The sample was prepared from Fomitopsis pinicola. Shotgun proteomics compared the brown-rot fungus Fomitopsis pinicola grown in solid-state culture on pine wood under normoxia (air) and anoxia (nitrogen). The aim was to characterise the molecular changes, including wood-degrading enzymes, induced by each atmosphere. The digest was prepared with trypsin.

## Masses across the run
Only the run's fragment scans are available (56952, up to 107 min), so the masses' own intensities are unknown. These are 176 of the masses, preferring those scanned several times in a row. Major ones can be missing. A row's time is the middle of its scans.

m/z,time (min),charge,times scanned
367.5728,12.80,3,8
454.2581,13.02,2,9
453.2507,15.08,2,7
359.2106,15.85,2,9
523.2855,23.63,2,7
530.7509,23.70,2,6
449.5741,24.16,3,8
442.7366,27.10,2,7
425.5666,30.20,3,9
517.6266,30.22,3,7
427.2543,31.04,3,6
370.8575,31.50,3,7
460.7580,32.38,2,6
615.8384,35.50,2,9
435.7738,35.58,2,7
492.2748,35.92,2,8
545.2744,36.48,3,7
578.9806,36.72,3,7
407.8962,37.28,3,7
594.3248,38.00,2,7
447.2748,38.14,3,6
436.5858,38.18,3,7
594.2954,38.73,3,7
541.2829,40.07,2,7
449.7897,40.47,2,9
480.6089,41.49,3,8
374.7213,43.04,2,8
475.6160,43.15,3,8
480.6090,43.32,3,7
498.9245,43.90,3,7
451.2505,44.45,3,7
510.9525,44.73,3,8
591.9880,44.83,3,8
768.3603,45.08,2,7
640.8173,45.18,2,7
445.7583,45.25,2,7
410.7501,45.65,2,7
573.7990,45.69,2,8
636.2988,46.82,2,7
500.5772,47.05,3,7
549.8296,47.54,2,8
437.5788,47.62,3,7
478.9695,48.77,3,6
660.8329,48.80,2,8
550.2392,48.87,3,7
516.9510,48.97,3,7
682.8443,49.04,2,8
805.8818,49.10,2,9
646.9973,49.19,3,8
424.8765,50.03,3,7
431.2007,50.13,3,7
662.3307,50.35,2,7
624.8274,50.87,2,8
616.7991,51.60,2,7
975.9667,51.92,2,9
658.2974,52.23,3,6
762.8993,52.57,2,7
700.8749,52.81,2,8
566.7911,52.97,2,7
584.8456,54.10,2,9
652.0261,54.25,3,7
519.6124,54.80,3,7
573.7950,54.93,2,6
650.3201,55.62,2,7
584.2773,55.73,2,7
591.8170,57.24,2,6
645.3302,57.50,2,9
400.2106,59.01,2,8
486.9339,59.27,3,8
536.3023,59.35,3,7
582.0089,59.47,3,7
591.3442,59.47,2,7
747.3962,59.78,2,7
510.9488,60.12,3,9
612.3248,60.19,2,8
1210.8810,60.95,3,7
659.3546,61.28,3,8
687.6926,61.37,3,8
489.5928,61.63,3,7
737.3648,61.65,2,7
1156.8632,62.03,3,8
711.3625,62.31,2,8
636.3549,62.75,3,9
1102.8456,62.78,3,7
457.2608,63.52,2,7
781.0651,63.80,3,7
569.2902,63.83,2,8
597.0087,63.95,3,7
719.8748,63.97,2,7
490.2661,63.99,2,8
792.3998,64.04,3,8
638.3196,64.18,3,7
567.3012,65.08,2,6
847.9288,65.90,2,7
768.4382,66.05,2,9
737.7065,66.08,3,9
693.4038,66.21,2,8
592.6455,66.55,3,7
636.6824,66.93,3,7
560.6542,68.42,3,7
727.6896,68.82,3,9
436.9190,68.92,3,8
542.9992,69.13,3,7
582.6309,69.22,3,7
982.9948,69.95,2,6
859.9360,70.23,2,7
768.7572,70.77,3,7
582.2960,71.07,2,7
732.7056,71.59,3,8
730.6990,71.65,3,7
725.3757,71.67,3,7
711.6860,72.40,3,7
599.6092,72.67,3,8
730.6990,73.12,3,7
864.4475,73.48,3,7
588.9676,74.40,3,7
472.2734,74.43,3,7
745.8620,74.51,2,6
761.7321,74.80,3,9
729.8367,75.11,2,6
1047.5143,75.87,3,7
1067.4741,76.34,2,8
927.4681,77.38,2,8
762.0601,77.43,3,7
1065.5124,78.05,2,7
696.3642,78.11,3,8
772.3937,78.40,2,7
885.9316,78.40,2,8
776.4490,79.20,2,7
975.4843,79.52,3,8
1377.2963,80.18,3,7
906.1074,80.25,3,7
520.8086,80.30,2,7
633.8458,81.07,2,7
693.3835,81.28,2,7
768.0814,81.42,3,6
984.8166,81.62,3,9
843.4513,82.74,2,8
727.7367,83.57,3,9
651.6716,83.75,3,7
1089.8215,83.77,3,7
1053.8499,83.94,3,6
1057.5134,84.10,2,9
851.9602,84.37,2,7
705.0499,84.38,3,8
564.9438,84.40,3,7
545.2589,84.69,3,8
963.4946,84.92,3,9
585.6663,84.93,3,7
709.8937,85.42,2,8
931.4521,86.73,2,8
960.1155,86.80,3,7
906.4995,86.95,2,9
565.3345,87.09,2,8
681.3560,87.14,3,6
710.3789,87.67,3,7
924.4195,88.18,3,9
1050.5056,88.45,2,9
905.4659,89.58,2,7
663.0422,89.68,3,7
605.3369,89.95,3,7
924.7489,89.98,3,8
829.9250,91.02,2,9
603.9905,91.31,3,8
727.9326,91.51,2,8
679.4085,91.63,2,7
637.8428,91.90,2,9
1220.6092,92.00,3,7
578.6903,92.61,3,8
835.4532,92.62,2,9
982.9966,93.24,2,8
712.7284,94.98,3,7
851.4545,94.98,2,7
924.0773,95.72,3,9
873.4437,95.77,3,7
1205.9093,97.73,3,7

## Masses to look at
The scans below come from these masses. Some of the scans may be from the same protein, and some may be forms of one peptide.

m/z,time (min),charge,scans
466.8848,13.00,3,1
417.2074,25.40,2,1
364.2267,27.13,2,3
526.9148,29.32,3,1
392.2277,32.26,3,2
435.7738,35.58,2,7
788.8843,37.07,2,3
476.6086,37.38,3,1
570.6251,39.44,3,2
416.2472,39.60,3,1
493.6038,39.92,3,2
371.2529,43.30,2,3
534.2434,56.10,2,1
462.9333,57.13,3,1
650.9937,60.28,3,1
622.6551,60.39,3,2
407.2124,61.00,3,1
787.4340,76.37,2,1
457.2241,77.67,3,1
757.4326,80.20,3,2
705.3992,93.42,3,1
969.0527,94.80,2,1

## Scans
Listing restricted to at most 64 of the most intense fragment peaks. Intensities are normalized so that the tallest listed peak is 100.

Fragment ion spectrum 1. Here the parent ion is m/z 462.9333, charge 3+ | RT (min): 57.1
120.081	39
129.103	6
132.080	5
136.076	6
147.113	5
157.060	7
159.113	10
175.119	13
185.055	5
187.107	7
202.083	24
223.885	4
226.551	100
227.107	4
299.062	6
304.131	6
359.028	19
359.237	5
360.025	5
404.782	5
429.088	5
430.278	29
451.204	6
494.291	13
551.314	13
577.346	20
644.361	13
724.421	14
Assigned peaks: {"175.119": "y1", "494.291": "y8^2+", "551.314": "y9^2+", "644.361": "y11^2+", "187.107": "b2", "159.113": "a2", "120.081": "Imm-F"}
Best candidate: VSVNPEALVFRR
Estimated probability: 98%
Source protein: FAD/NAD-binding domain-containing protein (FOMPIDRAFT_143890, S8F528, Fomitopsis schrenkii)

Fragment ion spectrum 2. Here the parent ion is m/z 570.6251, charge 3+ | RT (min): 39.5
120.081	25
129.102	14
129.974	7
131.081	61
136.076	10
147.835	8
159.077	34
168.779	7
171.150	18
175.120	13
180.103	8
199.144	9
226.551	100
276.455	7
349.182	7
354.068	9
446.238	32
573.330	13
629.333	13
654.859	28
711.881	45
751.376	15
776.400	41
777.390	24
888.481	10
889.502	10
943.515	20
Assigned peaks: {"175.120": "y1", "349.182": "y3", "446.238": "y4", "573.330": "y10^2+", "654.859": "y11^2+", "711.881": "y12^2+", "776.400": "y13^2+", "159.077": "b2", "131.081": "a2", "171.150": "int(VV-CO)", "199.144": "int(VV)", "120.081": "Imm-F", "136.076": "Imm-Y"}
Best candidate: SAENYTRPVVFPSSR
Estimated probability: 99%
Source protein: NAD(P)-binding domain-containing protein (FOMPIDRAFT_1133771, S8EYY6, Fomitopsis schrenkii)

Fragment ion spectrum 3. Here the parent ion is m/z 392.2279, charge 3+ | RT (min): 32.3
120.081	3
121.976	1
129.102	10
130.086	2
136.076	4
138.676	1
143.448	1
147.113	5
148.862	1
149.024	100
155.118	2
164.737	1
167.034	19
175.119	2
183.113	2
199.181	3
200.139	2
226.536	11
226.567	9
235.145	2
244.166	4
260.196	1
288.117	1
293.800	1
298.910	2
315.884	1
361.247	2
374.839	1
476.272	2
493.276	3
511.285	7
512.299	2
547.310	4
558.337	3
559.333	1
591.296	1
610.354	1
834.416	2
Assigned peaks: {"147.113": "y1", "260.196": "y2", "361.247": "y3", "476.272": "y4", "547.310": "y5", "129.102": "y1-H2O", "130.086": "y1-NH3", "511.285": "b5-H2O", "610.354": "b6-H2O"}
Best candidate: ESLKAVADTIK
Estimated probability: 90%
Source protein: NAD-binding protein (FOMPIDRAFT_152453, S8DQE6, Fomitopsis schrenkii)

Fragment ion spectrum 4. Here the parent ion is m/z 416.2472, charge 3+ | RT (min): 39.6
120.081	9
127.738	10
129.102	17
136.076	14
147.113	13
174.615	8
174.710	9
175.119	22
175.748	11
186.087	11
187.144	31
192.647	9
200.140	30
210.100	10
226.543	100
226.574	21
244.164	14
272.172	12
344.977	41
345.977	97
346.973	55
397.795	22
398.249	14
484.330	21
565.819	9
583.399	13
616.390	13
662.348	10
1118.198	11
Assigned peaks: {"175.119": "y1", "272.172": "y2", "484.330": "y4", "583.399": "y5", "565.819": "y10-NH3^2+"}
Best candidate: VNAIEHVVIPR
Estimated probability: 85%
Other candidates: other (confidence 15%)
Source protein: Putative vacuolar ATP synthase subunit D (DAEQUDRAFT_745804, A0A165PFB7, Daedalea quercina)

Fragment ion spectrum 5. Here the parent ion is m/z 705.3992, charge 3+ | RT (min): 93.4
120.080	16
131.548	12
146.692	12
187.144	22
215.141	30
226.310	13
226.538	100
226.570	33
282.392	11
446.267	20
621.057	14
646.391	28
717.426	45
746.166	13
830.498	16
Assigned peaks: {"446.267": "y4", "646.391": "y6", "717.426": "y7", "830.498": "y8", "215.141": "b2", "187.144": "a2"}
Best candidate: TLAPGGSGVSSGVITIASLASLR
Estimated probability: 60%
Other candidates: other (confidence 40%)
Source protein: NAD-binding protein (FOMPIDRAFT_152453, S8DQE6, Fomitopsis schrenkii), if the peptide is right

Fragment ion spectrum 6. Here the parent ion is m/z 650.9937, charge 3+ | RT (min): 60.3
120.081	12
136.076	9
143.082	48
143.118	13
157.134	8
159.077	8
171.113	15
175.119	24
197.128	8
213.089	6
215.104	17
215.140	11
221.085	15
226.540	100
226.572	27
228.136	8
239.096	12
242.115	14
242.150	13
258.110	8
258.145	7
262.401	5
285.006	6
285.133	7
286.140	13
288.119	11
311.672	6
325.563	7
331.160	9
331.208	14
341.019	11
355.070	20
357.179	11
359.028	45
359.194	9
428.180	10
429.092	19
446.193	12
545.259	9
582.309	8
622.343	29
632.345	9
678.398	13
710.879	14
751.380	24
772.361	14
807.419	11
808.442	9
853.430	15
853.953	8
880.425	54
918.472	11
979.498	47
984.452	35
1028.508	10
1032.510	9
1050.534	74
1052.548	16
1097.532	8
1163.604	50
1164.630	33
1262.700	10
Assigned peaks: {"175.119": "y1", "772.361": "y7", "984.452": "y9", "1097.532": "y10", "228.136": "b2", "853.430": "y15-H2O^2+", "880.425": "b16-NH3^2+", "120.081": "Imm-F"}
Best candidate: LNQTIFHLPDGPDQEAR
Estimated probability: 90%
Source protein: FAD/NAD-binding domain-containing protein (FOMPIDRAFT_143890, S8F528, Fomitopsis schrenkii)
Likely also present: AAVDATSAVLAVEEGPHGVR [z=3] - b2 143.082, b3 242.150, b4 357.179, y6 622.343, y9 979.498, y10 1050.534, y12 1262.700

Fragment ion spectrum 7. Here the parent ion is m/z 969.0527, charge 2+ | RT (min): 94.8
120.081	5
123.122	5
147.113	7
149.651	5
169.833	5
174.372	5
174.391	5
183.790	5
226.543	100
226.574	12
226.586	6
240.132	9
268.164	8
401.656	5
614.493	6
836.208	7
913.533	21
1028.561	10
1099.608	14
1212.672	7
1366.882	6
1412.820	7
Assigned peaks: {"147.113": "y1", "913.533": "y8", "1028.561": "y9", "1099.608": "y10", "1212.672": "y11", "1412.820": "y13", "268.164": "b3-H2O", "240.132": "int(PAA)"}
Best candidate: ATIPAASLLADPELQSLVK
Estimated probability: 90%
Source protein: FAD/NAD-binding domain-containing protein (FOMPIDRAFT_143890, S8F528, Fomitopsis schrenkii)

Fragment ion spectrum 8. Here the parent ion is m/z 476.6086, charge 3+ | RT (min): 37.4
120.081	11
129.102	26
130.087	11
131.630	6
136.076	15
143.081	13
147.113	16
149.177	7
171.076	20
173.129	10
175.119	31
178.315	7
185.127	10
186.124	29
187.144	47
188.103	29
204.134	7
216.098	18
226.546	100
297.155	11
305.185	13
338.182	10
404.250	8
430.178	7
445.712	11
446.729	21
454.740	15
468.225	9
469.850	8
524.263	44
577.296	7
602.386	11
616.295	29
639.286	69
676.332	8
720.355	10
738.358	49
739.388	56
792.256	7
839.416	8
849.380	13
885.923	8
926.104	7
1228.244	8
Assigned peaks: {"147.113": "y1", "305.185": "y3", "404.250": "y4", "602.386": "y6", "616.295": "b6", "129.102": "y1-H2O", "130.087": "y1-NH3", "454.740": "b9-NH3^2+"}
Best candidate: GTDKDVPIVVVGTK
Estimated probability: 90%
Source protein: Uncharacterized protein (FOMPIDRAFT_1025304, S8DUB5, Fomitopsis schrenkii)

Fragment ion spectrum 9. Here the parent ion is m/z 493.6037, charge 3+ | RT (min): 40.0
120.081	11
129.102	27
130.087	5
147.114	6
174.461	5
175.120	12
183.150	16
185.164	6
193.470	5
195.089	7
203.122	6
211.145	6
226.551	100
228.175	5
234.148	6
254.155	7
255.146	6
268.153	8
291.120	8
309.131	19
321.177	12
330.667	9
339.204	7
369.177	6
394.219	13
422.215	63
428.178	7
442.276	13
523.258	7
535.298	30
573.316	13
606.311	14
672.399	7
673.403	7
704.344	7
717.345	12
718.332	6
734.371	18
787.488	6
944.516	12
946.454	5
Assigned peaks: {"147.114": "y1", "234.148": "y2", "321.177": "y3", "606.311": "y6", "734.371": "y7", "944.516": "y9", "195.089": "b2", "309.131": "b3", "422.215": "b4", "535.298": "b5", "268.153": "b5^2+", "129.102": "y1-H2O", "130.087": "y1-NH3", "717.345": "y7-NH3", "291.120": "b3-H2O", "394.219": "a4", "183.150": "int(IP-CO)", "211.145": "int(IP)", "339.204": "int(PIQ)"}
Best candidate: HGNIIPIQGDISSK
Estimated probability: 99%
Source protein: NAD-binding protein (FOMPIDRAFT_152453, S8DQE6, Fomitopsis schrenkii)

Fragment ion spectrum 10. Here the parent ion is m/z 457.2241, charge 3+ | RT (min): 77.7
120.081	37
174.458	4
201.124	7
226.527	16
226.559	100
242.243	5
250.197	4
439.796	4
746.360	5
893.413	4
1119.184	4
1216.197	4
Assigned peaks: {"746.360": "y5", "893.413": "y6", "120.081": "Imm-F"}
Best candidate: FTDIFFEWHK
Estimated probability: 60%
Other candidates: other (confidence 40%)
Source protein: Gfd2/YDR514C-like C-terminal domain-containing protein (FOMPIDRAFT_1022316, S8EFH4, Fomitopsis schrenkii), if the peptide is right

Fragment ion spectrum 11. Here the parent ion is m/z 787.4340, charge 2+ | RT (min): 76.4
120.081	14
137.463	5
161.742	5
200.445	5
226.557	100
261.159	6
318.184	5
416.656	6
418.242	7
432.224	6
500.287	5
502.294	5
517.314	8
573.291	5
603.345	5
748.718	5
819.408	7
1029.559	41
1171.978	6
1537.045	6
Assigned peaks: {"261.159": "y3", "502.294": "y6", "603.345": "y7", "819.408": "y9", "1029.559": "y11", "318.184": "b3", "120.081": "Imm-F"}
Best candidate: LGFAGVPITDTGALGGK
Estimated probability: 90%
Source protein: Inosine-5'-monophosphate dehydrogenase (FOMPIDRAFT_1123851, S8FE49, Fomitopsis schrenkii)

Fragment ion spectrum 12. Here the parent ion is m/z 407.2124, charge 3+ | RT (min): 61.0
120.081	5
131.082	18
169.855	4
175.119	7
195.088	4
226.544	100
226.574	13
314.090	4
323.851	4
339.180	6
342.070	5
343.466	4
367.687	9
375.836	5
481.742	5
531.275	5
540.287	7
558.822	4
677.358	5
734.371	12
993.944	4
Assigned peaks: {"175.119": "y1", "540.287": "y4", "677.358": "y5", "339.180": "y5^2+", "734.371": "y6", "367.687": "y6^2+", "481.742": "y8^2+", "531.275": "y9^2+", "131.082": "a2", "120.081": "Imm-F"}
Best candidate: SAVDIGHFFAR
Estimated probability: 99%
Source protein: Zn(2)-C6 fungal-type domain-containing protein (FOMPIDRAFT_1038716, S8F7H3, Fomitopsis schrenkii)

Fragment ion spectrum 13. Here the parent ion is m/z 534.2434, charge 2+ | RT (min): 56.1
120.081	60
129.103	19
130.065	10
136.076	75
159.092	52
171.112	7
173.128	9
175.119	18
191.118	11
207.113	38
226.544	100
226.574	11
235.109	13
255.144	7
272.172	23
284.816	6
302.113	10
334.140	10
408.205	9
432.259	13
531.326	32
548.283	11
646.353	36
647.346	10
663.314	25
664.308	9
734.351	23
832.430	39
Assigned peaks: {"175.119": "y1", "272.172": "y2", "548.283": "y4", "663.314": "y5", "734.351": "y6", "334.140": "b3", "255.144": "y2-NH3", "120.081": "Imm-F"}
Best candidate: ADFADFEPR
Estimated probability: 99%
Source protein: FAD/NAD-binding domain-containing protein (FOMPIDRAFT_143890, S8F528, Fomitopsis schrenkii)

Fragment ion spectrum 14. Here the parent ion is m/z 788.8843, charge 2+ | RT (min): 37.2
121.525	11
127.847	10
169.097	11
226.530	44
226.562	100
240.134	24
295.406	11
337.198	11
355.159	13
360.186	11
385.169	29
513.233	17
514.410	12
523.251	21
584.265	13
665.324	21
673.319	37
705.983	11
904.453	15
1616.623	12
Assigned peaks: no assignments
Best candidate: no confident match

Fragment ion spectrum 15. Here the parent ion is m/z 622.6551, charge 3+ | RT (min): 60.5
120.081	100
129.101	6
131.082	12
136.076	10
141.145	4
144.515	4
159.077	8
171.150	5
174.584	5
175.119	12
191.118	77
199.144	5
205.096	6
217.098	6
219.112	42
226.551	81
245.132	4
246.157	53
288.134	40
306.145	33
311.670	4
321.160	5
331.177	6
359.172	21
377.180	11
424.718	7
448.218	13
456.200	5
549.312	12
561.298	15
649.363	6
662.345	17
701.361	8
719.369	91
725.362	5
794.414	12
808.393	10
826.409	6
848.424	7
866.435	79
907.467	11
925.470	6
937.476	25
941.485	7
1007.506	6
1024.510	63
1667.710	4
Assigned peaks: {"175.119": "y1", "549.312": "y5", "794.414": "y8", "941.485": "y9", "159.077": "b2", "725.362": "b8", "826.409": "b9", "925.470": "b10", "808.393": "b9-H2O", "907.467": "b10-H2O", "131.082": "a2", "120.081": "Imm-F"}
Best candidate: SATTGHVATVFGSTGFLGR
Estimated probability: 90%
Source protein: NAD(P)-binding domain-containing protein (FOMPIDRAFT_1133771, S8EYY6, Fomitopsis schrenkii)
Likely also present: AFSAFGTLSDAR [z=2] - b2 219.112, y2 246.157, b3 306.145, b4 377.180, y4 448.218, y5 561.298, y6 662.345, y7 719.369, y8 866.435, y9 937.476, y10 1024.510

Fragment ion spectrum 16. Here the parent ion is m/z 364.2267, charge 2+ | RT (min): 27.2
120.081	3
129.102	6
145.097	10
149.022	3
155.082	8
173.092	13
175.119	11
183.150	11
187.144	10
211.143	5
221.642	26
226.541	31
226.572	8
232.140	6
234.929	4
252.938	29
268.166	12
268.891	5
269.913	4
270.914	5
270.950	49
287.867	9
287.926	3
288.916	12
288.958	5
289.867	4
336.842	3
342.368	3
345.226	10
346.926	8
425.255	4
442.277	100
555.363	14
Assigned peaks: {"175.119": "y1", "232.140": "y2", "345.226": "y3", "442.277": "y4", "221.642": "y4^2+", "555.363": "y5", "173.092": "b2", "425.255": "y4-NH3", "155.082": "b2-H2O", "268.166": "b3-H2O", "145.097": "a2", "183.150": "int(IP-CO)", "211.143": "int(IP)"}
Best candidate: ATIPLGR
Estimated probability: 99%
Source protein: NAD-binding protein (FOMPIDRAFT_152453, S8DQE6, Fomitopsis schrenkii)

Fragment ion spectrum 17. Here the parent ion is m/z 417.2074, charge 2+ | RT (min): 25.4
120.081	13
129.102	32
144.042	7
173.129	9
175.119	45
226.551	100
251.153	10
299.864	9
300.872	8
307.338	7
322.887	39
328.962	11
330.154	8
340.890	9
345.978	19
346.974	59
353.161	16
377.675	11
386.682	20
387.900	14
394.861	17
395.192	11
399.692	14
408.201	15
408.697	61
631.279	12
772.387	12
Assigned peaks: no assignments
Best candidate: no peptide assigned

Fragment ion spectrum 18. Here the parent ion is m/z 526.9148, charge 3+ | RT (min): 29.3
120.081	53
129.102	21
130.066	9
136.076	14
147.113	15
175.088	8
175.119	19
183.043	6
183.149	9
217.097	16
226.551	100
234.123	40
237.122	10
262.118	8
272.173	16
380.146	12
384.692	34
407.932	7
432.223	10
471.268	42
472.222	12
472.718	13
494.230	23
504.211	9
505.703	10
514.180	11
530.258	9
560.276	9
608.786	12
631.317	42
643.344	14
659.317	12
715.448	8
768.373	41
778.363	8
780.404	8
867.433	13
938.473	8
Assigned peaks: {"175.119": "y1", "432.223": "y4", "560.276": "y5", "631.317": "y6", "768.373": "y7", "384.692": "y7^2+", "867.433": "y8", "938.473": "y9", "608.786": "y11^2+", "659.317": "y12^2+", "262.118": "b2", "234.123": "a2", "380.146": "int(TYD)", "120.081": "Imm-F", "136.076": "Imm-Y"}
Best candidate: NFTYDAVHAQGAER
Estimated probability: 99%
Source protein: NAD(P)-binding domain-containing protein (FOMPIDRAFT_1133771, S8EYY6, Fomitopsis schrenkii)

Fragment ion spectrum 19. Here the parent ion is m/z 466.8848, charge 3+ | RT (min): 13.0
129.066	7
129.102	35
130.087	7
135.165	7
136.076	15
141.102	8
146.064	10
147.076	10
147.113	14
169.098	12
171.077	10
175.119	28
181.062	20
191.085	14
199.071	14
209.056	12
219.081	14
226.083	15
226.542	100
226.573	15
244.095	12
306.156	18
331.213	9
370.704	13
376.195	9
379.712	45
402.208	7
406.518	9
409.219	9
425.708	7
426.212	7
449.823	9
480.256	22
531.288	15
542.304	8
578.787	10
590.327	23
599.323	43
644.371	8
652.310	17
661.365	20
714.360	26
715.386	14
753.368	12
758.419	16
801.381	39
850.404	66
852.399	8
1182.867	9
Assigned peaks: {"175.119": "y1", "409.219": "y3", "480.256": "y4", "652.310": "y6", "850.404": "y8", "425.708": "y8^2+", "244.095": "b2", "226.083": "b2-H2O", "306.156": "int(PAH)", "136.076": "Imm-Y", "426.212": "y8^2+ isotope"}
Best candidate: ENPAHPTGDAAYR
Estimated probability: 99%
Source protein: FAD/NAD-binding domain-containing protein (FOMPIDRAFT_143890, S8F528, Fomitopsis schrenkii)

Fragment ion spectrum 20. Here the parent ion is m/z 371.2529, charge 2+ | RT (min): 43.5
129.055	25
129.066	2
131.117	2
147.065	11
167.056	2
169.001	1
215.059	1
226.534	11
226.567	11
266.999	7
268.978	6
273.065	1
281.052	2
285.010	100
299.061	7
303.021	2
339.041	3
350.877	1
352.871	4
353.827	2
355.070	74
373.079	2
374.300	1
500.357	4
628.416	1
Assigned peaks: {"500.357": "y4", "628.416": "y6"}
Best candidate: IAGVLLR
Estimated probability: 55%
Other candidates: other (confidence 45%)
Source protein: cystathionine gamma-synthase (FOMPIDRAFT_152029, S8DZ51, Fomitopsis schrenkii), if the peptide is right

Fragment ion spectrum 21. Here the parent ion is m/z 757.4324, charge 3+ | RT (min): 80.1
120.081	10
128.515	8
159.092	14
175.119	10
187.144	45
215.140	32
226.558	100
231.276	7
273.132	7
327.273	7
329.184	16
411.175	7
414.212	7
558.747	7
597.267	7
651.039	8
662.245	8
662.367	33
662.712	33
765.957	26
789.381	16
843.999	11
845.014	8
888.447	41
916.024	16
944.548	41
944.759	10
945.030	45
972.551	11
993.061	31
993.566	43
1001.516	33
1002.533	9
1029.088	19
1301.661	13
Assigned peaks: {"175.119": "y1", "765.957": "y15^2+", "843.999": "y17^2+", "916.024": "y19^2+", "944.548": "y20^2+", "993.061": "y21^2+", "215.140": "b2", "187.144": "a2", "993.566": "y21^2+ isotope"}
Best candidate: TLAPGGSGVSSGVITIASLASLRR
Estimated probability: 90%
Source protein: NAD-binding protein (FOMPIDRAFT_152453, S8DQE6, Fomitopsis schrenkii)
Likely also present: TINWLVDDAEIAR [z=2] - b3 329.184, y7 789.381, y8 888.447, y11 1301.661

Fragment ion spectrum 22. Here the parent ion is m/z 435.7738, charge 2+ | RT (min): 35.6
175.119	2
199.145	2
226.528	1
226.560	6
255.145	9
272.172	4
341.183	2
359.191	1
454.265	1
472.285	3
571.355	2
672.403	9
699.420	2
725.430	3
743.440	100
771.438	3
Assigned peaks: {"175.119": "y1", "571.355": "y5", "672.403": "y6", "199.145": "b2"}
Best candidate: VVTPVVTR
Estimated probability: 75%
Other candidates: other (confidence 25%)
Source protein: Uncharacterized protein (DAEQUDRAFT_810829, A0A165QYK5, Daedalea quercina), if the peptide is right

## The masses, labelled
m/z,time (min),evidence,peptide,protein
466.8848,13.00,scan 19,ENPAHPTGDAAYR,FAD/NAD-binding domain-containing protein (S8F528)
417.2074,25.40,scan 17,unknown,-
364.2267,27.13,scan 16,ATIPLGR,NAD-binding protein (S8DQE6)
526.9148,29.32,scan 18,NFTYDAVHAQGAER,NAD(P)-binding domain-containing protein (S8EYY6)
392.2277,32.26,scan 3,ESLKAVADTIK,NAD-binding protein (S8DQE6)
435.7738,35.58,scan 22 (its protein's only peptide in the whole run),VVTPVVTR (uncertain),"Uncharacterized protein (A0A165QYK5), if the peptide is right (rests on one peptide)"
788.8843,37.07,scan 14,unknown,-
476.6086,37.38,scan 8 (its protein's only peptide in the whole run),GTDKDVPIVVVGTK,Uncharacterized protein (S8DUB5) (rests on one peptide)
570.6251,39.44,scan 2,SAENYTRPVVFPSSR,NAD(P)-binding domain-containing protein (S8EYY6)
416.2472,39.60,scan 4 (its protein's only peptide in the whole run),VNAIEHVVIPR,Putative vacuolar ATP synthase subunit D (A0A165PFB7) (rests on one peptide)
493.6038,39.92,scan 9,HGNIIPIQGDISSK,NAD-binding protein (S8DQE6)
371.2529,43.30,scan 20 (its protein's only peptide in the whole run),IAGVLLR (uncertain),"cystathionine gamma-synthase (S8DZ51), if the peptide is right (rests on one peptide)"
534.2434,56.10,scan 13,ADFADFEPR,FAD/NAD-binding domain-containing protein (S8F528)
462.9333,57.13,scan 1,VSVNPEALVFRR,FAD/NAD-binding domain-containing protein (S8F528)
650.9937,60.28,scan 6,LNQTIFHLPDGPDQEAR,FAD/NAD-binding domain-containing protein (S8F528)
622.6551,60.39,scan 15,SATTGHVATVFGSTGFLGR,NAD(P)-binding domain-containing protein (S8EYY6)
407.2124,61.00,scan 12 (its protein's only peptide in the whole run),SAVDIGHFFAR,Zn(2)-C6 fungal-type domain-containing protein (S8F7H3) (rests on one peptide)
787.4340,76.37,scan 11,LGFAGVPITDTGALGGK,Inosine-5'-monophosphate dehydrogenase (S8FE49)
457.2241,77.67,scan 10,FTDIFFEWHK (uncertain),"Gfd2/YDR514C-like C-terminal domain-containing protein (S8EFH4), if the peptide is right"
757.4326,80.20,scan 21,TLAPGGSGVSSGVITIASLASLRR,NAD-binding protein (S8DQE6)
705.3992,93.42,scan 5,TLAPGGSGVSSGVITIASLASLR (uncertain),"NAD-binding protein (S8DQE6), if the peptide is right"
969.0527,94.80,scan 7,ATIPAASLLADPELQSLVK,FAD/NAD-binding domain-containing protein (S8F528)

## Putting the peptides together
- Scans 1, 6, 7, 13 and 19: 5 peptides of FAD/NAD-binding domain-containing protein (FOMPIDRAFT_143890, S8F528, Fomitopsis schrenkii). These scans cover residues 74-85, 177-208, 259-267 and 364-380 of its 445 residues.
- Scans 2, 15 and 18: 3 peptides of NAD(P)-binding domain-containing protein (FOMPIDRAFT_1133771, S8EYY6, Fomitopsis schrenkii). These scans cover residues 44-62, 132-145 and 345-359 of its 373 residues.
- Scans 3, 9, 16 and 21: 4 peptides of NAD-binding protein (FOMPIDRAFT_152453, S8DQE6, Fomitopsis schrenkii). These scans cover residues 62-86, 164-187 and 245-251 of its 292 residues. Scan 5 may belong here too.